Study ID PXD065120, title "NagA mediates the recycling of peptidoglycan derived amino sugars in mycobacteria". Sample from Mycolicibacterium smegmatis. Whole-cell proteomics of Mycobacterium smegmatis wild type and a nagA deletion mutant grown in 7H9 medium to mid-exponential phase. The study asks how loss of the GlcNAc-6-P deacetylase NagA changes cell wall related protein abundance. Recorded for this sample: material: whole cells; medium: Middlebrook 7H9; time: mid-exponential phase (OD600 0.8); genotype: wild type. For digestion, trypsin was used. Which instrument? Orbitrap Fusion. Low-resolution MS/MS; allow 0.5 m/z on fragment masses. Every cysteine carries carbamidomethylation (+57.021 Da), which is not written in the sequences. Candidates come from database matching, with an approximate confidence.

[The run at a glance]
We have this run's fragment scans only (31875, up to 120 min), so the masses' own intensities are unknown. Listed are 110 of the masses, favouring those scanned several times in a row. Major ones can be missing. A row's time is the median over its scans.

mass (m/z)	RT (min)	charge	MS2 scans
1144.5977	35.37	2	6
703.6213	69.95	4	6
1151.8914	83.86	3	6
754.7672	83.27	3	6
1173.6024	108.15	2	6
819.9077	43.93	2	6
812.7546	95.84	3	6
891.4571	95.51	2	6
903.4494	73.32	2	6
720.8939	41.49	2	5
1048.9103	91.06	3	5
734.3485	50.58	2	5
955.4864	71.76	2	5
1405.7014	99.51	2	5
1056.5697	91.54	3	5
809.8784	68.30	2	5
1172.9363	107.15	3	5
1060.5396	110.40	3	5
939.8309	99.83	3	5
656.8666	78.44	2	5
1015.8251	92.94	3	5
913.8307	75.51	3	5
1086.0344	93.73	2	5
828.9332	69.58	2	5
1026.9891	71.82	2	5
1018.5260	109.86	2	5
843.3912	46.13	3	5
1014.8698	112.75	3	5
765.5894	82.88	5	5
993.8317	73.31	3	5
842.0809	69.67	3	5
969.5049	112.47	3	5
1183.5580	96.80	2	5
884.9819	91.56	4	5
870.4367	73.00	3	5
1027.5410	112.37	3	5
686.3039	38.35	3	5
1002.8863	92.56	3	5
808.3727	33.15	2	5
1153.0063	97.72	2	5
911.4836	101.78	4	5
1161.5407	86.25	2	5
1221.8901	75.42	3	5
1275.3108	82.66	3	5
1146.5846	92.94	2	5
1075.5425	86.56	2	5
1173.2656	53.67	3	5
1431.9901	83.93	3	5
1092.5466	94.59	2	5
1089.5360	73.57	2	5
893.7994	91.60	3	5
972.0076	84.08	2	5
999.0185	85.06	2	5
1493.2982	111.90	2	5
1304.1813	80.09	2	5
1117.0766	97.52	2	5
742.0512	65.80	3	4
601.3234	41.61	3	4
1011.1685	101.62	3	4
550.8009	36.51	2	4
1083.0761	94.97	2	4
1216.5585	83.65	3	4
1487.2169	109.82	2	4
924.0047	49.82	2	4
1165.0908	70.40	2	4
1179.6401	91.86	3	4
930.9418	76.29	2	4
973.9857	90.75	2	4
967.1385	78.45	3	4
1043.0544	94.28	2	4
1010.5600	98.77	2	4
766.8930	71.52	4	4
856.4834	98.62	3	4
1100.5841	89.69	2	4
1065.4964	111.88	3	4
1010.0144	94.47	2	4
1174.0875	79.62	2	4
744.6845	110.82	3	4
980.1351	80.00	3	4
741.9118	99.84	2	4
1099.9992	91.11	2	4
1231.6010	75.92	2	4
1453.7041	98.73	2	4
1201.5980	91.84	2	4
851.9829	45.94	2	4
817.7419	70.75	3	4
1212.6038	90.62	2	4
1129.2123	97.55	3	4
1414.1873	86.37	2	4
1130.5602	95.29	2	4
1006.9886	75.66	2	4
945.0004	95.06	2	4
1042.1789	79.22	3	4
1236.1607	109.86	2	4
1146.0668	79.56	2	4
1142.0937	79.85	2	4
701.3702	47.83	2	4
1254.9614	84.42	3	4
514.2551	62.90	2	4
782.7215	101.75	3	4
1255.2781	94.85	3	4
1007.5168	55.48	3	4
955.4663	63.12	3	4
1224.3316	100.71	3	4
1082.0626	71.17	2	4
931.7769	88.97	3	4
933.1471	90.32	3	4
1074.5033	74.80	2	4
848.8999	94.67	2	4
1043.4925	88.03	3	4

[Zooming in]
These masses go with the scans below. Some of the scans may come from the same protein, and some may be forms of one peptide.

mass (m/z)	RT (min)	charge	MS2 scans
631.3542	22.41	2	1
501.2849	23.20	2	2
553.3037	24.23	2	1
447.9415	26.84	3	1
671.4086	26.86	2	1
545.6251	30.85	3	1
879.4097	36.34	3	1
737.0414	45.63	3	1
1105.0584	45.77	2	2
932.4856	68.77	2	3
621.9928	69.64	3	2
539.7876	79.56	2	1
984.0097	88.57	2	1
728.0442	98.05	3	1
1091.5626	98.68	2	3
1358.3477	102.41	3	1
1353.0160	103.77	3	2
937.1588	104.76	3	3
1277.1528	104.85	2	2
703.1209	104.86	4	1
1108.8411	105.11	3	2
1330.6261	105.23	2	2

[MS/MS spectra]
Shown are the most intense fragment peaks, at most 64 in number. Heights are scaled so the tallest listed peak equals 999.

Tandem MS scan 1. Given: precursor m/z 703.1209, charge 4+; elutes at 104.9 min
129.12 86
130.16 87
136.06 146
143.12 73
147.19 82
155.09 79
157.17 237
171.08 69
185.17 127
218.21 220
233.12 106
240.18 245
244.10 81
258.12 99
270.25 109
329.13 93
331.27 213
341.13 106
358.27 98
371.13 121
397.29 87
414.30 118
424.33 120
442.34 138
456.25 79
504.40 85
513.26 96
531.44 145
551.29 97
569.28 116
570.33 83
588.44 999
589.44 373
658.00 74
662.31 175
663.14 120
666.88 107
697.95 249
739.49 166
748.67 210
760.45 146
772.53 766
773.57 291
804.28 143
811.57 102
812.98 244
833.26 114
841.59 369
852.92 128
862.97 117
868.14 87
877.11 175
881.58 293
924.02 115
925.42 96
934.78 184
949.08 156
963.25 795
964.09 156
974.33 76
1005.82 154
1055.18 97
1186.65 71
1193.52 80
Suggested sequence: YPGGELDLEIVHATEGADGIALGSLLAK
P(correct): 99%
Fragment annotation:
129.12 86 y1-18
130.16 87 y1-17
136.06 146 imm(Y)
143.12 73 ?
147.19 82 y1
155.09 79 ?
157.17 237 ?
171.08 69 ?
185.17 127 ?
218.21 220 y2
233.12 106 a2
240.18 245 ?
244.10 81 ?
258.12 99 ?
270.25 109 ?
329.13 93 ?
331.27 213 y3
341.13 106 ?
358.27 98 ?
371.13 121 ?
397.29 87 ?
414.30 118 ?
424.33 120 ?
442.34 138 ?
456.25 79 ?
504.40 85 b5
513.26 96 ?
531.44 145 y5
551.29 97 ?
569.28 116 ?
570.33 83 ?
588.44 999 y6
589.44 373 y6+i
658.00 74 y14^2
662.31 175 b12^2
663.14 120 ?
666.88 107 ?
697.95 249 b13^2
739.49 166 b14-18^2
748.67 210 b14^2
760.45 146 ?
772.53 766 y8
773.57 291 y8+i
804.28 143 ?
811.57 102 ?
812.98 244 ?
833.26 114 ?
841.59 369 b16^2
852.92 128 ?
862.97 117 ?
868.14 87 b17-18^2
877.11 175 b17^2
881.58 293 ?
924.02 115 ?
925.42 96 ?
934.78 184 b18^2
949.08 156 ?
963.25 795 b19^2
964.09 156 ?
974.33 76 ?
1005.82 154 ?
1055.18 97 b21^2
1186.65 71 b11
1193.52 80 ?

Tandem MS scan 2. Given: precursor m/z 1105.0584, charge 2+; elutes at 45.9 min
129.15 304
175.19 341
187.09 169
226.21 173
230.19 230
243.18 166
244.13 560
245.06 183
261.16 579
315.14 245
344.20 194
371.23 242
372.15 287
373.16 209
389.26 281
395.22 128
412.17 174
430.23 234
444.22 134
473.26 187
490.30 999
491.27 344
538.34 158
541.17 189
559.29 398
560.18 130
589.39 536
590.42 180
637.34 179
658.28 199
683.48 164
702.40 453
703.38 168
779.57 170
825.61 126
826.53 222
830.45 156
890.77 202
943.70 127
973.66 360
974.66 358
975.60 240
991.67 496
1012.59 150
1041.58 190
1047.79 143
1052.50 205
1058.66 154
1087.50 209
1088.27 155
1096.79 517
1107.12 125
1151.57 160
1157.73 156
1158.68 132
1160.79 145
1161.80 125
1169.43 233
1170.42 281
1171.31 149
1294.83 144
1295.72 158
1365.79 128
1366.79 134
Suggested sequence: DAGADEVADAHVDKIIVTQNK
P(correct): 99%
Fragment annotation:
129.15 304 y1-18
175.19 341 ?
187.09 169 b2
226.21 173 b3-18
230.19 230 ?
243.18 166 y2-18
244.13 560 b3
245.06 183 ?
261.16 579 y2
315.14 245 b4
344.20 194 ?
371.23 242 y3-18
372.15 287 ?
373.16 209 ?
389.26 281 y3
395.22 128 ?
412.17 174 b5-18
430.23 234 b5
444.22 134 ?
473.26 187 y4-17
490.30 999 y4
491.27 344 y4+i
538.34 158 ?
541.17 189 b6-18
559.29 398 b6
560.18 130 b6+i
589.39 536 y5
590.42 180 y5+i
637.34 179 ?
658.28 199 b7
683.48 164 y12^2
702.40 453 y6
703.38 168 y6+i
779.57 170 ?
825.61 126 ?
826.53 222 ?
830.45 156 ?
890.77 202 y16^2
943.70 127 y8
973.66 360 ?
974.66 358 ?
975.60 240 ?
991.67 496 ?
1012.59 150 ?
1041.58 190 y9-17
1047.79 143 y20^2
1052.50 205 b11
1058.66 154 y9
1087.50 209 ?
1088.27 155 ?
1096.79 517 ?
1107.12 125 ?
1151.57 160 b12
1157.73 156 y10
1158.68 132 y10+i
1160.79 145 ?
1161.80 125 ?
1169.43 233 ?
1170.42 281 ?
1171.31 149 ?
1294.83 144 y11
1295.72 158 ?
1365.79 128 y12
1366.79 134 ?

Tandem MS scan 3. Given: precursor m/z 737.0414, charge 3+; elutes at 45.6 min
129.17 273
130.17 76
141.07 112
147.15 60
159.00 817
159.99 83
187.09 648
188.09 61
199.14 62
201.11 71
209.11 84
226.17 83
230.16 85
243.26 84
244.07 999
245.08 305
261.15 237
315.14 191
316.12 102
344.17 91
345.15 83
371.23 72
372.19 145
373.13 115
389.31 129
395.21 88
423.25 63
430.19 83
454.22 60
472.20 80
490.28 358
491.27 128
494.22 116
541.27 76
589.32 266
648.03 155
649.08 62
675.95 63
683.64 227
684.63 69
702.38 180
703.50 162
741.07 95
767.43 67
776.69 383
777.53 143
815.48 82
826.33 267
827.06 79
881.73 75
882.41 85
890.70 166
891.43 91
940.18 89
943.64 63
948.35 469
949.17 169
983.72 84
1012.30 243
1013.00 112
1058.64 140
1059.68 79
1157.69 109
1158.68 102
The same neutral mass as scan 2, at another charge and at about the same time. Shared peaks include that scan's y4, y5, y6, y8, y9, y10, y12^2 and y16^2.
Suggested sequence: DAGADEVADAHVDKIIVTQNK
P(correct): 99%
Fragment annotation:
129.17 273 y1-18
130.17 76 ?
141.07 112 ?
147.15 60 y1
159.00 817 a2
159.99 83 ?
187.09 648 b2
188.09 61 ?
199.14 62 ?
201.11 71 ?
209.11 84 ?
226.17 83 b3-18
230.16 85 ?
243.26 84 ?
244.07 999 b3
245.08 305 ?
261.15 237 y2
315.14 191 b4
316.12 102 ?
344.17 91 ?
345.15 83 ?
371.23 72 y3-18
372.19 145 y3-17
373.13 115 ?
389.31 129 y3
395.21 88 ?
423.25 63 ?
430.19 83 b5
454.22 60 ?
472.20 80 y4-18 or y8^2
490.28 358 y4
491.27 128 y4+i
494.22 116 ?
541.27 76 ?
589.32 266 y5
648.03 155 y11^2
649.08 62 ?
675.95 63 ?
683.64 227 y12^2
684.63 69 ?
702.38 180 y6
703.50 162 ?
741.07 95 y13^2
767.43 67 y14-18^2
776.69 383 y14^2
777.53 143 ?
815.48 82 y7
826.33 267 b9-18 or y15^2
827.06 79 ?
881.73 75 y16-18^2
882.41 85 ?
890.70 166 y16^2
891.43 91 ?
940.18 89 ?
943.64 63 y8
948.35 469 y17^2
949.17 169 ?
983.72 84 y18^2
1012.30 243 y19^2
1013.00 112 ?
1058.64 140 y9
1059.68 79 y9+i
1157.69 109 y10
1158.68 102 ?

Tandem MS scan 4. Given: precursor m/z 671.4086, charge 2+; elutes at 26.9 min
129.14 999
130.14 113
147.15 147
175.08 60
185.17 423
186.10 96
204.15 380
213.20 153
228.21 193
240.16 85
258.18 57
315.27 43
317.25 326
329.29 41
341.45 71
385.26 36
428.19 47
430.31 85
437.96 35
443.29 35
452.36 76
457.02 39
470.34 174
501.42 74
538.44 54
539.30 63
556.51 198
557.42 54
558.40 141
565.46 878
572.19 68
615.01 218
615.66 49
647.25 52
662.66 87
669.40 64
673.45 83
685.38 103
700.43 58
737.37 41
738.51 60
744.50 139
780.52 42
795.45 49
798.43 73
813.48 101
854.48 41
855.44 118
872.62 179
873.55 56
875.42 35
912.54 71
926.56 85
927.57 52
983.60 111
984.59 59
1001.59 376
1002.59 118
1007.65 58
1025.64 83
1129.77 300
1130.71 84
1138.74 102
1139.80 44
Suggested sequence: IVKEQADKILGK
P(correct): 99%
Fragment annotation:
129.14 999 y1-18
130.14 113 ?
147.15 147 y1
175.08 60 ?
185.17 423 a2
186.10 96 ?
204.15 380 y2
213.20 153 b2
228.21 193 ?
240.16 85 ?
258.18 57 ?
315.27 43 ?
317.25 326 y3
329.29 41 ?
341.45 71 ?
385.26 36 ?
428.19 47 ?
430.31 85 y4
437.96 35 ?
443.29 35 ?
452.36 76 b4-18
457.02 39 ?
470.34 174 b4
501.42 74 y9^2
538.44 54 ?
539.30 63 ?
556.51 198 y10-18^2
557.42 54 ?
558.40 141 y5
565.46 878 y10^2
572.19 68 ?
615.01 218 y11^2
615.66 49 ?
647.25 52 ?
662.66 87 parent-18^2
669.40 64 b6
673.45 83 y6
685.38 103 ?
700.43 58 ?
737.37 41 ?
738.51 60 ?
744.50 139 y7
780.52 42 ?
795.45 49 ?
798.43 73 ?
813.48 101 ?
854.48 41 y8-18
855.44 118 y8-17
872.62 179 y8
873.55 56 y8+i
875.42 35 ?
912.54 71 b8
926.56 85 ?
927.57 52 ?
983.60 111 y9-18
984.59 59 ?
1001.59 376 y9
1002.59 118 y9+i
1007.65 58 b9-18
1025.64 83 b9
1129.77 300 y10
1130.71 84 y10+i
1138.74 102 b10
1139.80 44 b10+i

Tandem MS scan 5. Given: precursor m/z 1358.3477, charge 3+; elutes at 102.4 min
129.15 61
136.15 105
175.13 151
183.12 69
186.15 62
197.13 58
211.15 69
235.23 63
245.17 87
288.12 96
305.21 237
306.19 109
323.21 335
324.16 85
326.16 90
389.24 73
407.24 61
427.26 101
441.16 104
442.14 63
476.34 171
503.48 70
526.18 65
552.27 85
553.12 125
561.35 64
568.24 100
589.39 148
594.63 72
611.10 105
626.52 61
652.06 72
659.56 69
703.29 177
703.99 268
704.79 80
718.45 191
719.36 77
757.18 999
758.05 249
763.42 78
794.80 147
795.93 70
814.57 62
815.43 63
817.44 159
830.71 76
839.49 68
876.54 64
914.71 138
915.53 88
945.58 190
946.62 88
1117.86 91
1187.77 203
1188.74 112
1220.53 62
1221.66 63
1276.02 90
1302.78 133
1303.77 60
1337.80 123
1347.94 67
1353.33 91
Suggested sequence: NAHPM[Oxidation]PVLSSAVNALSAYYQDSLDPLDNKQVELSTIR
P(correct): 99%
Fragment annotation:
129.15 61 ?
136.15 105 imm(Y)
175.13 151 y1
183.12 69 ?
186.15 62 b2
197.13 58 ?
211.15 69 ?
235.23 63 ?
245.17 87 ?
288.12 96 y2
305.21 237 b3-18
306.19 109 ?
323.21 335 b3
324.16 85 ?
326.16 90 ?
389.24 73 y3
407.24 61 ?
427.26 101 ?
441.16 104 ?
442.14 63 ?
476.34 171 y4
503.48 70 ?
526.18 65 ?
552.27 85 ?
553.12 125 ?
561.35 64 b11^2
568.24 100 ?
589.39 148 y5
594.63 72 y10^2
611.10 105 b12^2
626.52 61 ?
652.06 72 y11^2
659.56 69 ?
703.29 177 b14^2
703.99 268 ?
704.79 80 ?
718.45 191 y6
719.36 77 y6+i
757.18 999 y13^2
758.05 249 ?
763.42 78 b7
794.80 147 ?
795.93 70 ?
814.57 62 y14^2
815.43 63 ?
817.44 159 y7
830.71 76 ?
839.49 68 ?
876.54 64 b8
914.71 138 y16^2
915.53 88 ?
945.58 190 y8
946.62 88 y8+i
1117.86 91 y19^2
1187.77 203 y10
1188.74 112 y10+i
1220.53 62 b12
1221.66 63 ?
1276.02 90 ?
1302.78 133 y11
1303.77 60 y11+i
1337.80 123 ?
1347.94 67 ?
1353.33 91 ?

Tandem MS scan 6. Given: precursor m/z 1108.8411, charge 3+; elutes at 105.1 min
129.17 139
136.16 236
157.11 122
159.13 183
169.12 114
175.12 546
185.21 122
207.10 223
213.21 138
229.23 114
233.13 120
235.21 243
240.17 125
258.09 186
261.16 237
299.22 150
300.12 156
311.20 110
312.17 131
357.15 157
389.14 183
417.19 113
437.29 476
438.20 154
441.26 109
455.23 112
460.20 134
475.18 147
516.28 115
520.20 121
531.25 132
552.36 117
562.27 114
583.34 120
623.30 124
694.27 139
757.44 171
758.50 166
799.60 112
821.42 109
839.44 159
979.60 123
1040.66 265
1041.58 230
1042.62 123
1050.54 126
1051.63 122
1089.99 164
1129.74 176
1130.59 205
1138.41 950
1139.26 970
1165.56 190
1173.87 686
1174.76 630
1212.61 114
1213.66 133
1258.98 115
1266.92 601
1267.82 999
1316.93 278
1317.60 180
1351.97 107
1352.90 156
Suggested sequence: AYMEQAVWAPYGNEQLATFLSDRMDFDR
P(correct): 90%
Fragment annotation:
129.17 139 ?
136.16 236 imm(Y)
157.11 122 y1-18
159.13 183 imm(W)
169.12 114 ?
175.12 546 y1
185.21 122 ?
207.10 223 a2
213.21 138 ?
229.23 114 ?
233.13 120 ?
235.21 243 b2
240.17 125 ?
258.09 186 ?
261.16 237 ?
299.22 150 ?
300.12 156 ?
311.20 110 ?
312.17 131 ?
357.15 157 ?
389.14 183 ?
417.19 113 ?
437.29 476 y3
438.20 154 y3+i
441.26 109 ?
455.23 112 ?
460.20 134 ?
475.18 147 ?
516.28 115 ?
520.20 121 ?
531.25 132 ?
552.36 117 y4
562.27 114 ?
583.34 120 ?
623.30 124 b5
694.27 139 b6
757.44 171 ?
758.50 166 ?
799.60 112 ?
821.42 109 y6-18
839.44 159 y6
979.60 123 b8 or y16^2
1040.66 265 ?
1041.58 230 ?
1042.62 123 ?
1050.54 126 b9
1051.63 122 ?
1089.99 164 y18^2
1129.74 176 ?
1130.59 205 b10-17
1138.41 950 y19^2
1139.26 970 ?
1165.56 190 ?
1173.87 686 y20^2
1174.76 630 ?
1212.61 114 ?
1213.66 133 ?
1258.98 115 ?
1266.92 601 y21^2
1267.82 999 ?
1316.93 278 ?
1317.60 180 ?
1351.97 107 y23^2
1352.90 156 ?

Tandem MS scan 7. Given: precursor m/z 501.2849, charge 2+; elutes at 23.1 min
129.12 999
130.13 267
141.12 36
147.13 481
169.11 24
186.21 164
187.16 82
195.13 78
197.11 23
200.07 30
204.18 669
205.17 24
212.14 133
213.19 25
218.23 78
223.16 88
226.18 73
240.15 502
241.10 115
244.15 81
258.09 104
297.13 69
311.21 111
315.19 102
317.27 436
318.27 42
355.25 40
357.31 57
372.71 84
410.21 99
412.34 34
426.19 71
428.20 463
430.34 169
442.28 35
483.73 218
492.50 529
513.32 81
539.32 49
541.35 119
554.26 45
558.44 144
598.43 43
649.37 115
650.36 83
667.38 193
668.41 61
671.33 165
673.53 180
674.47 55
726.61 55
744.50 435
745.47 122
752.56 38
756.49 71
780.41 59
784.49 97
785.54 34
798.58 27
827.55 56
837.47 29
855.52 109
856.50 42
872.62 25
Against scan 4, the neutral mass is about 340.25 Da lighter. Recurring here: scan 4's y1, y2, y3, y4, y5, y6, y7 and y8. Shifted by that mass: that scan's b10 to 798.58 (b7 here).
Suggested sequence: EQADKILGK
P(correct): 99%
Fragment annotation:
129.12 999 y1-18
130.13 267 ?
141.12 36 ?
147.13 481 y1
169.11 24 ?
186.21 164 y2-18
187.16 82 ?
195.13 78 ?
197.11 23 ?
200.07 30 ?
204.18 669 y2
205.17 24 ?
212.14 133 ?
213.19 25 ?
218.23 78 ?
223.16 88 ?
226.18 73 ?
240.15 502 b2-18
241.10 115 ?
244.15 81 ?
258.09 104 b2
297.13 69 ?
311.21 111 b3-18
315.19 102 ?
317.27 436 y3
318.27 42 ?
355.25 40 ?
357.31 57 ?
372.71 84 y7^2
410.21 99 ?
412.34 34 y4-18
426.19 71 b4-18
428.20 463 ?
430.34 169 y4
442.28 35 ?
483.73 218 ?
492.50 529 parent-18^2
513.32 81 ?
539.32 49 ?
541.35 119 ?
554.26 45 b5-18
558.44 144 y5
598.43 43 ?
649.37 115 ?
650.36 83 ?
667.38 193 b6-18
668.41 61 ?
671.33 165 ?
673.53 180 y6
674.47 55 y6+i
726.61 55 ?
744.50 435 y7
745.47 122 y7+i
752.56 38 ?
756.49 71 ?
780.41 59 b7-18
784.49 97 ?
785.54 34 ?
798.58 27 b7
827.55 56 ?
837.47 29 b8-18
855.52 109 b8
856.50 42 b8+i
872.62 25 y8

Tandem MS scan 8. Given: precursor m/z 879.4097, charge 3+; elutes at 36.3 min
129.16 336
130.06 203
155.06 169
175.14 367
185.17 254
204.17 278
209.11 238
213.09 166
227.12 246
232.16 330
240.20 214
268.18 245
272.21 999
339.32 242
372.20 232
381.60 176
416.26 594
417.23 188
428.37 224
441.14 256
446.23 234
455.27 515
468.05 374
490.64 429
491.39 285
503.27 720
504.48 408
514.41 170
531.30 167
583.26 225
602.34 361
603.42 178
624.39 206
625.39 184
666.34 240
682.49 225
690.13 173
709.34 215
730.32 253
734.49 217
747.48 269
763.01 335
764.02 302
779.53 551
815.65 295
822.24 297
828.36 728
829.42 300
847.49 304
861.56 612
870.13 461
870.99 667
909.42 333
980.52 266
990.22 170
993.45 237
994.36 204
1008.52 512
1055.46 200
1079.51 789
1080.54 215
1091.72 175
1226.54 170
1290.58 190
Suggested sequence: HAKGEEGAEVAPGLAEDM[Oxidation]PEVSPDGK
P(correct): 90%
Fragment annotation:
129.16 336 y1-18
130.06 203 ?
155.06 169 ?
175.14 367 ?
185.17 254 ?
204.17 278 y2
209.11 238 b2
213.09 166 ?
227.12 246 ?
232.16 330 ?
240.20 214 ?
268.18 245 ?
272.21 999 ?
339.32 242 ?
372.20 232 ?
381.60 176 ?
416.26 594 y4
417.23 188 y4+i
428.37 224 ?
441.14 256 ?
446.23 234 ?
455.27 515 b9^2
468.05 374 ?
490.64 429 ?
491.39 285 ?
503.27 720 y5
504.48 408 ?
514.41 170 ?
531.30 167 ?
583.26 225 ?
602.34 361 y6
603.42 178 y6+i
624.39 206 ?
625.39 184 ?
666.34 240 ?
682.49 225 ?
690.13 173 ?
709.34 215 b7 or b15^2
730.32 253 ?
734.49 217 ?
747.48 269 ?
763.01 335 ?
764.02 302 ?
779.53 551 y15^2
815.65 295 ?
822.24 297 ?
828.36 728 y8
829.42 300 y8+i
847.49 304 ?
861.56 612 ?
870.13 461 ?
870.99 667 ?
909.42 333 b9
980.52 266 a10
990.22 170 ?
993.45 237 y20^2
994.36 204 ?
1008.52 512 b10
1055.46 200 ?
1079.51 789 b11
1080.54 215 b11+i
1091.72 175 ?
1226.54 170 ?
1290.58 190 y12

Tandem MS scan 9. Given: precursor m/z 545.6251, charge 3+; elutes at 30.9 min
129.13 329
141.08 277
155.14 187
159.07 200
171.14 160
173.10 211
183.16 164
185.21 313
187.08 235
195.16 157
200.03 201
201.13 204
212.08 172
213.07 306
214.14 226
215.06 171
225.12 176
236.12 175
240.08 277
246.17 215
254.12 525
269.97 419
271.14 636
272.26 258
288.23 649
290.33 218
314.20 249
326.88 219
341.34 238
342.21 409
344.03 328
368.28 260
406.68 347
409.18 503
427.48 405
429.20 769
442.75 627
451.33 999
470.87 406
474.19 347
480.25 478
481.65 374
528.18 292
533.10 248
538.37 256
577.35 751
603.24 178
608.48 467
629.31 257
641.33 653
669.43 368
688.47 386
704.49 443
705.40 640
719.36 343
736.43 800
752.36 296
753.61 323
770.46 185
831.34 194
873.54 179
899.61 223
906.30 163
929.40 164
Suggested sequence: RGQLTITEQQAYAR
P(correct): 99%
Fragment annotation:
129.13 329 a1
141.08 277 ?
155.14 187 ?
159.07 200 ?
171.14 160 ?
173.10 211 ?
183.16 164 ?
185.21 313 ?
187.08 235 ?
195.16 157 ?
200.03 201 ?
201.13 204 ?
212.08 172 ?
213.07 306 ?
214.14 226 ?
215.06 171 ?
225.12 176 ?
236.12 175 ?
240.08 277 ?
246.17 215 y2
254.12 525 ?
269.97 419 ?
271.14 636 ?
272.26 258 ?
288.23 649 ?
290.33 218 ?
314.20 249 a3
326.88 219 ?
341.34 238 ?
342.21 409 b3
344.03 328 ?
368.28 260 ?
406.68 347 ?
409.18 503 y3
427.48 405 ?
429.20 769 ?
442.75 627 ?
451.33 999 ?
470.87 406 ?
474.19 347 ?
480.25 478 y4
481.65 374 ?
528.18 292 ?
533.10 248 ?
538.37 256 b5-18
577.35 751 ?
603.24 178 ?
608.48 467 y5
629.31 257 ?
641.33 653 ?
669.43 368 b6
688.47 386 ?
704.49 443 ?
705.40 640 ?
719.36 343 ?
736.43 800 y6
752.36 296 ?
753.61 323 ?
770.46 185 b7
831.34 194 ?
873.54 179 ?
899.61 223 b8
906.30 163 ?
929.40 164 ?

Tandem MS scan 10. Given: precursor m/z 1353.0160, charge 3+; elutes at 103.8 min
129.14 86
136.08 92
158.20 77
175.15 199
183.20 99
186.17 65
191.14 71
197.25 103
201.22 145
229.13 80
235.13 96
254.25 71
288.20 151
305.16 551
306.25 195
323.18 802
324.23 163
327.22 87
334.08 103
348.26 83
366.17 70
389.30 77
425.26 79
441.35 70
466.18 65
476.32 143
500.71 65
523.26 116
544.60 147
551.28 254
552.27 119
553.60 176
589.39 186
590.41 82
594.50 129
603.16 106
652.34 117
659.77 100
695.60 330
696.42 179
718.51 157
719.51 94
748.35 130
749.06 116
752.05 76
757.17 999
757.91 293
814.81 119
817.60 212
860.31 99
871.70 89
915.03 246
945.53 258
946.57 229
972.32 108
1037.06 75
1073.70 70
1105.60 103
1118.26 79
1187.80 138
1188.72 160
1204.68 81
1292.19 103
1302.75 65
Compared with scan 5, this peptide measures about 16.00 Da lighter. The peaks in common include that scan's y5, y6, y7, y8, y10, y10^2, y11 and y13^2. Moved by the same mass, divided by the ion's charge: scan 5's b11^2 to 553.60, b12 to 1204.68, b14^2 to 695.60.
Suggested sequence: NAHPMPVLSSAVNALSAYYQDSLDPLDNKQVELSTIR
P(correct): 99%
Fragment annotation:
129.14 86 ?
136.08 92 imm(Y)
158.20 77 ?
175.15 199 y1
183.20 99 ?
186.17 65 b2
191.14 71 ?
197.25 103 ?
201.22 145 ?
229.13 80 ?
235.13 96 ?
254.25 71 ?
288.20 151 y2
305.16 551 b3-18
306.25 195 ?
323.18 802 b3
324.23 163 ?
327.22 87 ?
334.08 103 ?
348.26 83 ?
366.17 70 ?
389.30 77 y3
425.26 79 ?
441.35 70 ?
466.18 65 ?
476.32 143 y4
500.71 65 ?
523.26 116 a5
544.60 147 ?
551.28 254 b5
552.27 119 b5+i
553.60 176 b11^2
589.39 186 y5
590.41 82 y5+i
594.50 129 y10^2
603.16 106 ?
652.34 117 ?
659.77 100 b13^2
695.60 330 b14^2
696.42 179 ?
718.51 157 y6
719.51 94 y6+i
748.35 130 ?
749.06 116 ?
752.05 76 b15^2
757.17 999 y13^2
757.91 293 ?
814.81 119 ?
817.60 212 y7
860.31 99 ?
871.70 89 ?
915.03 246 ?
945.53 258 y8
946.57 229 ?
972.32 108 y17^2
1037.06 75 ?
1073.70 70 y9
1105.60 103 b11
1118.26 79 ?
1187.80 138 y10
1188.72 160 ?
1204.68 81 b12
1292.19 103 ?
1302.75 65 y11

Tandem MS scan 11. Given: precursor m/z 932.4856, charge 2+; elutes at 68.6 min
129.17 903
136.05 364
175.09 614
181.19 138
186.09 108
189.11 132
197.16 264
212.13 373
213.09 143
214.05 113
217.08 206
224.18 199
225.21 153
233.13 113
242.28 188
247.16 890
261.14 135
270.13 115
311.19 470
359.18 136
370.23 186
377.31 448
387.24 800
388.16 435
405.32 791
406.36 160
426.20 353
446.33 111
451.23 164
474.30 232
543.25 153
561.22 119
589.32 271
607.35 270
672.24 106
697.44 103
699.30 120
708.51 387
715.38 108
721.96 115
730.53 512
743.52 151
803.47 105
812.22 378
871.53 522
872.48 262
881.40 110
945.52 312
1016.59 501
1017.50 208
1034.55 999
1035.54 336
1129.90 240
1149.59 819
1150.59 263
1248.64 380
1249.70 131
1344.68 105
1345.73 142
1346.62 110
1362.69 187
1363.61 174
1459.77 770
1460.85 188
Suggested sequence: KLYPNVDYYTGVIYR
P(correct): 99%
Fragment annotation:
129.17 903 ?
136.05 364 imm(Y)
175.09 614 y1
181.19 138 ?
186.09 108 ?
189.11 132 ?
197.16 264 ?
212.13 373 ?
213.09 143 ?
214.05 113 ?
217.08 206 ?
224.18 199 b2-18
225.21 153 ?
233.13 113 ?
242.28 188 b2
247.16 890 ?
261.14 135 ?
270.13 115 ?
311.19 470 ?
359.18 136 ?
370.23 186 ?
377.31 448 a3
387.24 800 b3-18
388.16 435 ?
405.32 791 b3
406.36 160 b3+i
426.20 353 ?
446.33 111 ?
451.23 164 y3
474.30 232 a4
543.25 153 ?
561.22 119 ?
589.32 271 y5-18
607.35 270 y5
672.24 106 ?
697.44 103 b6-18
699.30 120 ?
708.51 387 y6
715.38 108 b6
721.96 115 ?
730.53 512 y12^2
743.52 151 ?
803.47 105 ?
812.22 378 y13^2
871.53 522 y7
872.48 262 y7+i
881.40 110 ?
945.52 312 ?
1016.59 501 ?
1017.50 208 ?
1034.55 999 y8
1035.54 336 y8+i
1129.90 240 ?
1149.59 819 y9
1150.59 263 y9+i
1248.64 380 y10
1249.70 131 y10+i
1344.68 105 y11-18
1345.73 142 y11-17
1346.62 110 y11-17+i
1362.69 187 y11
1363.61 174 y11+i
1459.77 770 y12
1460.85 188 y12+i

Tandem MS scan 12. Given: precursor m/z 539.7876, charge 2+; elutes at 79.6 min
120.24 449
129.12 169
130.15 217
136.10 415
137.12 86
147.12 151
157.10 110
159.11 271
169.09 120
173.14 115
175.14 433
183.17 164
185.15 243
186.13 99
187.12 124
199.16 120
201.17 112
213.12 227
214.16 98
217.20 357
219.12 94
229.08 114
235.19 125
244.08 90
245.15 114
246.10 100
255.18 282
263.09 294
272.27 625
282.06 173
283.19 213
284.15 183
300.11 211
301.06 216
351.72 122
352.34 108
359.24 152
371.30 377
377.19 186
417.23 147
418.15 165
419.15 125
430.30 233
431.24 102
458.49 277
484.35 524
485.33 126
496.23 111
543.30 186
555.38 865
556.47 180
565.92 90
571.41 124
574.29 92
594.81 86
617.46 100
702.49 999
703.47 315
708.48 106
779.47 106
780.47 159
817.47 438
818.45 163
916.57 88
Suggested sequence: GGFDFAIVPR
P(correct): 99%
Fragment annotation:
120.24 449 imm(F)
129.12 169 ?
130.15 217 ?
136.10 415 ?
137.12 86 ?
147.12 151 ?
157.10 110 y1-18
159.11 271 ?
169.09 120 ?
173.14 115 ?
175.14 433 y1
183.17 164 ?
185.15 243 ?
186.13 99 ?
187.12 124 ?
199.16 120 ?
201.17 112 ?
213.12 227 ?
214.16 98 ?
217.20 357 ?
219.12 94 ?
229.08 114 ?
235.19 125 ?
244.08 90 b3-18
245.15 114 ?
246.10 100 ?
255.18 282 y2-17
263.09 294 ?
272.27 625 y2
282.06 173 ?
283.19 213 ?
284.15 183 ?
300.11 211 ?
301.06 216 ?
351.72 122 y6^2
352.34 108 ?
359.24 152 b4-18
371.30 377 y3
377.19 186 b4
417.23 147 ?
418.15 165 ?
419.15 125 ?
430.30 233 ?
431.24 102 ?
458.49 277 ?
484.35 524 y4
485.33 126 y4+i
496.23 111 ?
543.30 186 ?
555.38 865 y5
556.47 180 y5+i
565.92 90 ?
571.41 124 ?
574.29 92 ?
594.81 86 ?
617.46 100 ?
702.49 999 y6
703.47 315 y6+i
708.48 106 b7
779.47 106 ?
780.47 159 ?
817.47 438 y7
818.45 163 y7+i
916.57 88 ?

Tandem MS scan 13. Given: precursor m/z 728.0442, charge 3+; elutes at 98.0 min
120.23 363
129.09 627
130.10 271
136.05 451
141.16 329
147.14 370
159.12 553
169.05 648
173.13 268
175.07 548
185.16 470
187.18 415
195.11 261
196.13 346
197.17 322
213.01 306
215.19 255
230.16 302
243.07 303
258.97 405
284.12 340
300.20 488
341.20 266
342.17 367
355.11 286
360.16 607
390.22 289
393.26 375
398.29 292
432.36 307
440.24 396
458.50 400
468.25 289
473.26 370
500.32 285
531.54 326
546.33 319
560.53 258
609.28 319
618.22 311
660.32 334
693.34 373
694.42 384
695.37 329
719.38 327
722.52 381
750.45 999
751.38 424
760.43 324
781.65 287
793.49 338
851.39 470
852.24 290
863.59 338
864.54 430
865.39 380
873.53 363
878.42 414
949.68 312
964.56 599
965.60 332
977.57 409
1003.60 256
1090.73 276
Suggested sequence: IGEYYHDVLTQLGFNATLK
P(correct): 99%
Fragment annotation:
120.23 363 imm(F)
129.09 627 y1-18
130.10 271 ?
136.05 451 imm(Y)
141.16 329 ?
147.14 370 y1
159.12 553 ?
169.05 648 ?
173.13 268 ?
175.07 548 ?
185.16 470 ?
187.18 415 ?
195.11 261 ?
196.13 346 ?
197.17 322 ?
213.01 306 ?
215.19 255 ?
230.16 302 ?
243.07 303 ?
258.97 405 ?
284.12 340 ?
300.20 488 b3
341.20 266 ?
342.17 367 ?
355.11 286 ?
360.16 607 ?
390.22 289 ?
393.26 375 ?
398.29 292 ?
432.36 307 y4
440.24 396 ?
458.50 400 ?
468.25 289 ?
473.26 370 ?
500.32 285 ?
531.54 326 ?
546.33 319 y5
560.53 258 ?
609.28 319 ?
618.22 311 ?
660.32 334 b11^2
693.34 373 y6
694.42 384 ?
695.37 329 ?
719.38 327 ?
722.52 381 ?
750.45 999 y7
751.38 424 y7+i
760.43 324 ?
781.65 287 ?
793.49 338 ?
851.39 470 ?
852.24 290 ?
863.59 338 y8
864.54 430 ?
865.39 380 ?
873.53 363 ?
878.42 414 b7
949.68 312 ?
964.56 599 ?
965.60 332 ?
977.57 409 ?
1003.60 256 ?
1090.73 276 b9

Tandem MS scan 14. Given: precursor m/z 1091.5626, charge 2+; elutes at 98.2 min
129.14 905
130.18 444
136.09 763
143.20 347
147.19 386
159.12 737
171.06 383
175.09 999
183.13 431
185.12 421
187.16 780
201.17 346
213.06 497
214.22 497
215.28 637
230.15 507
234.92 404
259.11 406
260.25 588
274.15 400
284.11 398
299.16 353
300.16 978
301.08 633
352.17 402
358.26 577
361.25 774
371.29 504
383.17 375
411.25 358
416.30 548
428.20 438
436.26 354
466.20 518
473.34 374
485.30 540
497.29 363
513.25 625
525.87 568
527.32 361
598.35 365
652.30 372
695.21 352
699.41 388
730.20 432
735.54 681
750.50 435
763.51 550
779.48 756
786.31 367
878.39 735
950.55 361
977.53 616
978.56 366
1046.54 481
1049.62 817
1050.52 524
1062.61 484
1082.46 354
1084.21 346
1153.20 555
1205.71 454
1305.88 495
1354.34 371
The same neutral mass as scan 13, in a different charge state and at about the same time. Shared peaks include scan 13's b3, b7, y1 and y7.
Suggested sequence: IGEYYHDVLTQLGFNATLK
P(correct): 99%
Fragment annotation:
129.14 905 y1-18
130.18 444 ?
136.09 763 imm(Y)
143.20 347 a2
147.19 386 y1
159.12 737 ?
171.06 383 b2
175.09 999 ?
183.13 431 ?
185.12 421 ?
187.16 780 ?
201.17 346 ?
213.06 497 ?
214.22 497 ?
215.28 637 ?
230.15 507 ?
234.92 404 ?
259.11 406 ?
260.25 588 y2
274.15 400 ?
284.11 398 ?
299.16 353 ?
300.16 978 b3
301.08 633 ?
352.17 402 ?
358.26 577 ?
361.25 774 y3
371.29 504 ?
383.17 375 ?
411.25 358 ?
416.30 548 ?
428.20 438 ?
436.26 354 ?
466.20 518 ?
473.34 374 ?
485.30 540 ?
497.29 363 ?
513.25 625 ?
525.87 568 ?
527.32 361 ?
598.35 365 ?
652.30 372 ?
695.21 352 ?
699.41 388 ?
730.20 432 ?
735.54 681 ?
750.50 435 y7
763.51 550 b6
779.48 756 ?
786.31 367 ?
878.39 735 b7
950.55 361 ?
977.53 616 b8
978.56 366 b8+i
1046.54 481 ?
1049.62 817 ?
1050.52 524 ?
1062.61 484 ?
1082.46 354 parent-18^2
1084.21 346 ?
1153.20 555 ?
1205.71 454 y11
1305.88 495 ?
1354.34 371 ?

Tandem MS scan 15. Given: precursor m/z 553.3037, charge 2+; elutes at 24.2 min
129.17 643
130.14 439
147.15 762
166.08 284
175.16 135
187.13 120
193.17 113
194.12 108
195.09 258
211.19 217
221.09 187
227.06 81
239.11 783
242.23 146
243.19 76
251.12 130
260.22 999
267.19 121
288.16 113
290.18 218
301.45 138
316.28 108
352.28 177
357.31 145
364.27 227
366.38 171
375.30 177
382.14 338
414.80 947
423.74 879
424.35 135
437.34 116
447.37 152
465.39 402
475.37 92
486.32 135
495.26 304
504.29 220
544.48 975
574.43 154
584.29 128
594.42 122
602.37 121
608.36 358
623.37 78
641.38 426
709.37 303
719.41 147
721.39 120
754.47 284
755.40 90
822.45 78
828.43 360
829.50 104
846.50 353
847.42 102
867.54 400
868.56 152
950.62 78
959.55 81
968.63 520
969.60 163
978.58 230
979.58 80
Suggested sequence: HTLLHEDLK
P(correct): 99%
Fragment annotation:
129.17 643 y1-18
130.14 439 ?
147.15 762 y1
166.08 284 ?
175.16 135 ?
187.13 120 ?
193.17 113 ?
194.12 108 ?
195.09 258 ?
211.19 217 a2
221.09 187 b2-18
227.06 81 ?
239.11 783 b2
242.23 146 y2-18
243.19 76 ?
251.12 130 ?
260.22 999 y2
267.19 121 ?
288.16 113 ?
290.18 218 ?
301.45 138 ?
316.28 108 ?
352.28 177 b3
357.31 145 ?
364.27 227 ?
366.38 171 b6^2
375.30 177 y3
382.14 338 ?
414.80 947 ?
423.74 879 b7^2
424.35 135 ?
437.34 116 a4
447.37 152 b4-18
465.39 402 b4
475.37 92 ?
486.32 135 y4-18
495.26 304 ?
504.29 220 y4
544.48 975 parent-18^2
574.43 154 a5
584.29 128 b5-18
594.42 122 ?
602.37 121 b5
608.36 358 ?
623.37 78 y5-18
641.38 426 y5
709.37 303 ?
719.41 147 ?
721.39 120 ?
754.47 284 y6
755.40 90 y6+i
822.45 78 ?
828.43 360 b7-18
829.50 104 b7-18+i
846.50 353 b7
847.42 102 b7+i
867.54 400 y7
868.56 152 y7+i
950.62 78 y8-18
959.55 81 b8
968.63 520 y8
969.60 163 y8+i
978.58 230 ?
979.58 80 ?

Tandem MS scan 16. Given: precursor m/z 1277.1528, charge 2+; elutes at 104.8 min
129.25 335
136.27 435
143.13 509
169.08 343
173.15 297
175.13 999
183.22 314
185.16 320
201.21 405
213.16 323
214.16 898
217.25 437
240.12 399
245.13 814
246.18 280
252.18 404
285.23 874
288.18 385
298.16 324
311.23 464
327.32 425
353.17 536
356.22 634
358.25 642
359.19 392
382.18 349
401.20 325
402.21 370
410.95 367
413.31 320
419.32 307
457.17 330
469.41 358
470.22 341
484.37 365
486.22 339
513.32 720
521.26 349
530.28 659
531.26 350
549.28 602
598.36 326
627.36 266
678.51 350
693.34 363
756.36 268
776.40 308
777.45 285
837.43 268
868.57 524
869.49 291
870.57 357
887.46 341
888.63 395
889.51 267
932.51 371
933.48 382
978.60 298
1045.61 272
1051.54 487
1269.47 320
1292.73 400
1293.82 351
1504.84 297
Suggested sequence: KSEGQPFLYPDNSLSLVENFLR
P(correct): 90%
Fragment annotation:
129.25 335 ?
136.27 435 imm(Y)
143.13 509 ?
169.08 343 ?
173.15 297 ?
175.13 999 y1
183.22 314 ?
185.16 320 ?
201.21 405 ?
213.16 323 ?
214.16 898 ?
217.25 437 ?
240.12 399 ?
245.13 814 ?
246.18 280 ?
252.18 404 ?
285.23 874 ?
288.18 385 y2
298.16 324 ?
311.23 464 ?
327.32 425 ?
353.17 536 ?
356.22 634 ?
358.25 642 ?
359.19 392 ?
382.18 349 ?
401.20 325 ?
402.21 370 b4
410.95 367 ?
413.31 320 ?
419.32 307 ?
457.17 330 ?
469.41 358 ?
470.22 341 ?
484.37 365 ?
486.22 339 ?
513.32 720 ?
521.26 349 ?
530.28 659 b5
531.26 350 ?
549.28 602 y4
598.36 326 ?
627.36 266 b6
678.51 350 y5
693.34 363 ?
756.36 268 b7-18
776.40 308 ?
777.45 285 ?
837.43 268 ?
868.57 524 ?
869.49 291 ?
870.57 357 ?
887.46 341 b8
888.63 395 ?
889.51 267 ?
932.51 371 ?
933.48 382 ?
978.60 298 ?
1045.61 272 ?
1051.54 487 ?
1269.47 320 ?
1292.73 400 ?
1293.82 351 ?
1504.84 297 ?

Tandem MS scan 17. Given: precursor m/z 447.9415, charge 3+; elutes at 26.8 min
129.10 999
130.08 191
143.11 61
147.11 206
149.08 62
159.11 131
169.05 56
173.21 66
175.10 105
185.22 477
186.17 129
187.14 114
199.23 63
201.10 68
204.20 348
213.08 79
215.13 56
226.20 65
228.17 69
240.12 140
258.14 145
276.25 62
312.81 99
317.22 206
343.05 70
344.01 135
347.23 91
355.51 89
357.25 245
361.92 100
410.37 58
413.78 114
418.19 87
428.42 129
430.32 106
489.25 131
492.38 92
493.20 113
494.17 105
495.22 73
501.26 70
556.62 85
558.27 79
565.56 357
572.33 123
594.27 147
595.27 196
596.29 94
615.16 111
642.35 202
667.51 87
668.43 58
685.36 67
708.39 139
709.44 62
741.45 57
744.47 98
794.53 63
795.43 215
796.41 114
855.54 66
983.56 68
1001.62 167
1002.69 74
The same neutral mass as scan 4, in a different charge state and at about the same time. Shared peaks include that scan's y3, y4, y5, y7, y9, y9^2, y10^2 and y11^2.
Suggested sequence: IVKEQADKILGK
P(correct): 99%
Fragment annotation:
129.10 999 y1-18
130.08 191 ?
143.11 61 ?
147.11 206 y1
149.08 62 ?
159.11 131 y3^2
169.05 56 ?
173.21 66 ?
175.10 105 ?
185.22 477 a2
186.17 129 ?
187.14 114 ?
199.23 63 ?
201.10 68 ?
204.20 348 y2
213.08 79 b2
215.13 56 ?
226.20 65 ?
228.17 69 ?
240.12 140 ?
258.14 145 ?
276.25 62 ?
312.81 99 ?
317.22 206 y3
343.05 70 ?
344.01 135 ?
347.23 91 ?
355.51 89 ?
357.25 245 ?
361.92 100 ?
410.37 58 y11^3
413.78 114 ?
418.19 87 ?
428.42 129 ?
430.32 106 y4
489.25 131 ?
492.38 92 ?
493.20 113 ?
494.17 105 ?
495.22 73 ?
501.26 70 y9^2
556.62 85 ?
558.27 79 y5
565.56 357 y10^2
572.33 123 ?
594.27 147 ?
595.27 196 ?
596.29 94 ?
615.16 111 y11^2
642.35 202 ?
667.51 87 ?
668.43 58 ?
685.36 67 ?
708.39 139 ?
709.44 62 ?
741.45 57 ?
744.47 98 y7
794.53 63 ?
795.43 215 ?
796.41 114 ?
855.54 66 y8-17
983.56 68 y9-18
1001.62 167 y9
1002.69 74 y9+i

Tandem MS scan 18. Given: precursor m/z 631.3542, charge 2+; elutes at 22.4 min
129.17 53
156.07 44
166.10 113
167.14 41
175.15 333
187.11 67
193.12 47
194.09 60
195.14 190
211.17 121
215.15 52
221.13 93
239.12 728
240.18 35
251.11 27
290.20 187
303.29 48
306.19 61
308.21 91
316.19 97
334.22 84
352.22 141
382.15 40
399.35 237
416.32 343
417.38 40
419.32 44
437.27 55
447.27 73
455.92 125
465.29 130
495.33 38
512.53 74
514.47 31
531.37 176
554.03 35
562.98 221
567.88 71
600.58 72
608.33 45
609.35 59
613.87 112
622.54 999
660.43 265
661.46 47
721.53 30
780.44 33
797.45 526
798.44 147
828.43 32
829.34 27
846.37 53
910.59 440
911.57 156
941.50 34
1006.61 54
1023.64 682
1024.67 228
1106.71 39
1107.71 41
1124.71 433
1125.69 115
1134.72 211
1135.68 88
Against scan 15, this peptide measures about 156.10 Da heavier. The peaks in common include that scan's b2, b3, b4 and b7. Shifted by that mass: scan 15's y1 to 303.29 (y2 here), y2 to 416.32 (y3 here), y3 to 531.37 (y4 here), y4 to 660.43 (y5 here), y5 to 797.45 (y6 here).
Suggested sequence: HTLLHEDLKR
P(correct): 99%
Fragment annotation:
129.17 53 ?
156.07 44 ?
166.10 113 ?
167.14 41 ?
175.15 333 y1
187.11 67 ?
193.12 47 ?
194.09 60 ?
195.14 190 ?
211.17 121 a2
215.15 52 ?
221.13 93 b2-18
239.12 728 b2
240.18 35 ?
251.11 27 ?
290.20 187 ?
303.29 48 y2
306.19 61 ?
308.21 91 ?
316.19 97 ?
334.22 84 b3-18
352.22 141 b3
382.15 40 ?
399.35 237 y3-17 or y6^2
416.32 343 y3
417.38 40 y3+i
419.32 44 ?
437.27 55 a4
447.27 73 b4-18
455.92 125 y7^2
465.29 130 b4
495.33 38 ?
512.53 74 y8^2
514.47 31 ?
531.37 176 y4
554.03 35 ?
562.98 221 y9^2
567.88 71 ?
600.58 72 ?
608.33 45 ?
609.35 59 ?
613.87 112 ?
622.54 999 parent-18^2
660.43 265 y5
661.46 47 y5+i
721.53 30 ?
780.44 33 y6-17
797.45 526 y6
798.44 147 y6+i
828.43 32 b7-18
829.34 27 ?
846.37 53 b7
910.59 440 y7
911.57 156 y7+i
941.50 34 b8-18
1006.61 54 y8-17
1023.64 682 y8
1024.67 228 y8+i
1106.71 39 y9-18
1107.71 41 y9-17
1124.71 433 y9
1125.69 115 y9+i
1134.72 211 ?
1135.68 88 ?

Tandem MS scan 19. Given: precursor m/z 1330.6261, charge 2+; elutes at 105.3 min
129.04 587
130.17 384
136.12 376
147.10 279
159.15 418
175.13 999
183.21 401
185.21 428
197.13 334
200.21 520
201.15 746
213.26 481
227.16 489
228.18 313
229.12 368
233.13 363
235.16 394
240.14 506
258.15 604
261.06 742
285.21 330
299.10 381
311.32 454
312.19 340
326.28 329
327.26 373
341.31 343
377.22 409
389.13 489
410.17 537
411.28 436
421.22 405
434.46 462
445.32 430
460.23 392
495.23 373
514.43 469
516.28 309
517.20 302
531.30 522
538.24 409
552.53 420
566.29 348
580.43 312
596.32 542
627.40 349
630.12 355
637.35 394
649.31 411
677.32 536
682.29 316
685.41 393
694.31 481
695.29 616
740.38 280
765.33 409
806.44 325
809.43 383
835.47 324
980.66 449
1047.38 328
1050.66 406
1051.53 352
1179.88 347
Compared with scan 6, the neutral mass is about 664.26 Da lighter. Recurring here: scan 6's b2, b6 and y1.
Suggested sequence: AYMEQAVWAPYGNEQLATFLSDR
P(correct): 90%
Fragment annotation:
129.04 587 ?
130.17 384 ?
136.12 376 imm(Y)
147.10 279 ?
159.15 418 imm(W)
175.13 999 y1
183.21 401 ?
185.21 428 ?
197.13 334 ?
200.21 520 ?
201.15 746 ?
213.26 481 ?
227.16 489 ?
228.18 313 ?
229.12 368 ?
233.13 363 ?
235.16 394 b2
240.14 506 ?
258.15 604 ?
261.06 742 ?
285.21 330 ?
299.10 381 ?
311.32 454 ?
312.19 340 ?
326.28 329 ?
327.26 373 ?
341.31 343 ?
377.22 409 y3
389.13 489 ?
410.17 537 ?
411.28 436 ?
421.22 405 ?
434.46 462 ?
445.32 430 ?
460.23 392 ?
495.23 373 b4
514.43 469 ?
516.28 309 ?
517.20 302 ?
531.30 522 ?
538.24 409 ?
552.53 420 ?
566.29 348 ?
580.43 312 ?
596.32 542 ?
627.40 349 ?
630.12 355 ?
637.35 394 y5
649.31 411 ?
677.32 536 ?
682.29 316 ?
685.41 393 ?
694.31 481 b6
695.29 616 ?
740.38 280 ?
765.33 409 ?
806.44 325 ?
809.43 383 y7
835.47 324 ?
980.66 449 ?
1047.38 328 ?
1050.66 406 y9 or b9
1051.53 352 ?
1179.88 347 ?

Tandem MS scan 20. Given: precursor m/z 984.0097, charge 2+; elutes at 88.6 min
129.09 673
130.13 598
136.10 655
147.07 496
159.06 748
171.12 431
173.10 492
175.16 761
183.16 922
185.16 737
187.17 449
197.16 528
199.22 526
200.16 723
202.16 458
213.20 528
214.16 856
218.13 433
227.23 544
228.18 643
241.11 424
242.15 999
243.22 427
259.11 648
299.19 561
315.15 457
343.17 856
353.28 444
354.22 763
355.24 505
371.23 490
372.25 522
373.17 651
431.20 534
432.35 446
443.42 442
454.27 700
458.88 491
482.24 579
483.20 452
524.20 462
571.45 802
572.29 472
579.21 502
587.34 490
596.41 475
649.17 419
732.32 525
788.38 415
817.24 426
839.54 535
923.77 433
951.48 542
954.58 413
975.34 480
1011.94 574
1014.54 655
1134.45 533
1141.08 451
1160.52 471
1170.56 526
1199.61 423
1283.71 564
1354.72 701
Suggested sequence: QLEEIALTDDFFIERK
P(correct): 99%
Fragment annotation:
129.09 673 y1-18
130.13 598 ?
136.10 655 ?
147.07 496 y1
159.06 748 ?
171.12 431 ?
173.10 492 ?
175.16 761 ?
183.16 922 ?
185.16 737 ?
187.17 449 ?
197.16 528 ?
199.22 526 ?
200.16 723 ?
202.16 458 ?
213.20 528 ?
214.16 856 a2
218.13 433 ?
227.23 544 ?
228.18 643 ?
241.11 424 ?
242.15 999 b2
243.22 427 ?
259.11 648 ?
299.19 561 ?
315.15 457 ?
343.17 856 a3
353.28 444 b3-18
354.22 763 b3-17
355.24 505 ?
371.23 490 b3
372.25 522 ?
373.17 651 ?
431.20 534 ?
432.35 446 ?
443.42 442 ?
454.27 700 ?
458.88 491 ?
482.24 579 b4-18
483.20 452 ?
524.20 462 ?
571.45 802 ?
572.29 472 ?
579.21 502 ?
587.34 490 ?
596.41 475 ?
649.17 419 ?
732.32 525 ?
788.38 415 ?
817.24 426 ?
839.54 535 y6
923.77 433 ?
951.48 542 ?
954.58 413 y7
975.34 480 parent-18^2
1011.94 574 ?
1014.54 655 ?
1134.45 533 ?
1141.08 451 ?
1160.52 471 ?
1170.56 526 y9
1199.61 423 ?
1283.71 564 y10
1354.72 701 y11

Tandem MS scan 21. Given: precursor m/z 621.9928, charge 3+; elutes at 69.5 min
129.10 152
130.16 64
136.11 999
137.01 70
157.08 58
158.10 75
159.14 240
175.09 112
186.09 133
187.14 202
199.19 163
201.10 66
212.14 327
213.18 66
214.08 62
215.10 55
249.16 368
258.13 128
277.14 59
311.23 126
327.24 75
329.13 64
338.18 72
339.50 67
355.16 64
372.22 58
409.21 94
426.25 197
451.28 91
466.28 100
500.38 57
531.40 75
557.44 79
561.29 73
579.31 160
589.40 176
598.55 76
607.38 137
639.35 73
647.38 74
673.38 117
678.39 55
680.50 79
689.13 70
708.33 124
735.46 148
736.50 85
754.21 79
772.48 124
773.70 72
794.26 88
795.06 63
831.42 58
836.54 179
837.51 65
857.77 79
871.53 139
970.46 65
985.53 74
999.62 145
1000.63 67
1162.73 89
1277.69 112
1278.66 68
Suggested sequence: unassigned

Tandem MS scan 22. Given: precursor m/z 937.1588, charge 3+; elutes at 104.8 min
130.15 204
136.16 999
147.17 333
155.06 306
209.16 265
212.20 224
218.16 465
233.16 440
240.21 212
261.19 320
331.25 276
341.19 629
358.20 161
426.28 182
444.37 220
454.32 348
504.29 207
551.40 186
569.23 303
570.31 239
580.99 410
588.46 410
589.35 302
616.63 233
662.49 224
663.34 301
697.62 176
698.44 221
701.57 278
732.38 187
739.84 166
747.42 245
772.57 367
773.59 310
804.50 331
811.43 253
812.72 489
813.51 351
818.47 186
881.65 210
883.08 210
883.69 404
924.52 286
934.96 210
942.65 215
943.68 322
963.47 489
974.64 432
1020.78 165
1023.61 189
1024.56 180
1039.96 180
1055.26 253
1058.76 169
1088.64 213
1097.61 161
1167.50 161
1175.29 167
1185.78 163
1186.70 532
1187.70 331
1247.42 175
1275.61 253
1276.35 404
Same neutral mass as scan 1, at another charge and at about the same time. Shared peaks include that scan's b11, b12^2, b21^2, y1, y2, y3, y6 and y8.
Suggested sequence: YPGGELDLEIVHATEGADGIALGSLLAK
P(correct): 99%
Fragment annotation:
130.15 204 y1-17
136.16 999 imm(Y)
147.17 333 y1
155.06 306 ?
209.16 265 ?
212.20 224 ?
218.16 465 y2
233.16 440 a2
240.21 212 ?
261.19 320 b2
331.25 276 y3
341.19 629 ?
358.20 161 ?
426.28 182 ?
444.37 220 y4
454.32 348 ?
504.29 207 b5
551.40 186 ?
569.23 303 ?
570.31 239 ?
580.99 410 ?
588.46 410 y6
589.35 302 ?
616.63 233 ?
662.49 224 b12^2
663.34 301 ?
697.62 176 ?
698.44 221 ?
701.57 278 y7
732.38 187 b7
739.84 166 ?
747.42 245 ?
772.57 367 y8
773.59 310 ?
804.50 331 ?
811.43 253 ?
812.72 489 y17^2 or y24^3
813.51 351 ?
818.47 186 ?
881.65 210 ?
883.08 210 y27^3
883.69 404 ?
924.52 286 ?
934.96 210 ?
942.65 215 y10
943.68 322 ?
963.47 489 ?
974.64 432 ?
1020.78 165 ?
1023.61 189 ?
1024.56 180 ?
1039.96 180 y21^2
1055.26 253 b21^2
1058.76 169 ?
1088.64 213 ?
1097.61 161 ?
1167.50 161 ?
1175.29 167 ?
1185.78 163 y13
1186.70 532 b11
1187.70 331 b11+i
1247.42 175 ?
1275.61 253 y26^2
1276.35 404 ?

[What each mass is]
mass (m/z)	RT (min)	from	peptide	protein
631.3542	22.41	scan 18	HTLLHEDLKR	gltA
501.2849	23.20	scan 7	EQADKILGK	gltA
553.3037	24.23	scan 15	HTLLHEDLK	gltA
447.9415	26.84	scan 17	IVKEQADKILGK	gltA
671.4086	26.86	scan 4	IVKEQADKILGK	gltA
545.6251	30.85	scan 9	RGQLTITEQQAYAR	ndh
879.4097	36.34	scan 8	HAKGEEGAEVAPGLAEDM[Oxidation]PEVSPDGK	Extracellular solute-binding protein, family protein 5, putative (A0QQ65)
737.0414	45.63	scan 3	DAGADEVADAHVDKIIVTQNK	Extracellular solute-binding protein, family protein 5, putative (A0QQ65)
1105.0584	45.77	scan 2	DAGADEVADAHVDKIIVTQNK	Extracellular solute-binding protein, family protein 5, putative (A0QQ65)
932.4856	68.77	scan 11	KLYPNVDYYTGVIYR	gltA
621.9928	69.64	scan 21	not assigned	-
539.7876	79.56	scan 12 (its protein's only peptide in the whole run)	GGFDFAIVPR	Thioesterase superfamily (I7G326) (rests on one peptide)
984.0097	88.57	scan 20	QLEEIALTDDFFIERK	gltA
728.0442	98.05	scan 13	IGEYYHDVLTQLGFNATLK	Extracellular solute-binding protein, family protein 5, putative (A0QQ65)
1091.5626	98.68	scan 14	IGEYYHDVLTQLGFNATLK	Extracellular solute-binding protein, family protein 5, putative (A0QQ65)
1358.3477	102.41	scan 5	NAHPM[Oxidation]PVLSSAVNALSAYYQDSLDPLDNKQVELSTIR	gltA
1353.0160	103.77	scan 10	NAHPMPVLSSAVNALSAYYQDSLDPLDNKQVELSTIR	gltA
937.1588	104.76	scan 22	YPGGELDLEIVHATEGADGIALGSLLAK	gltA
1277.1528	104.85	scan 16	KSEGQPFLYPDNSLSLVENFLR	gltA
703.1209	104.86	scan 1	YPGGELDLEIVHATEGADGIALGSLLAK	gltA
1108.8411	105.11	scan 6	AYMEQAVWAPYGNEQLATFLSDRMDFDR	Extracellular solute-binding protein, family protein 5, putative (A0QQ65)
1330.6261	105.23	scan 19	AYMEQAVWAPYGNEQLATFLSDR	Extracellular solute-binding protein, family protein 5, putative (A0QQ65)

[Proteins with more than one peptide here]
- Scans 1, 4, 5, 7, 10, 11, 15, 16, 17, 18, 20 and 22: 9 peptides of Citrate synthase (gltA, A0R417). These scans cover residues 16-43, 117-126, 134-170, 185-206, 325-336 and 349-378 of its 434 residues.
- Scans 2, 3, 6, 8, 13, 14 and 19: 5 peptides of Extracellular solute-binding protein, family protein 5, putative (MSMEG_0643, A0QQ65). These scans cover residues 80-105, 243-263, 401-419 and 507-534 of its 551 residues.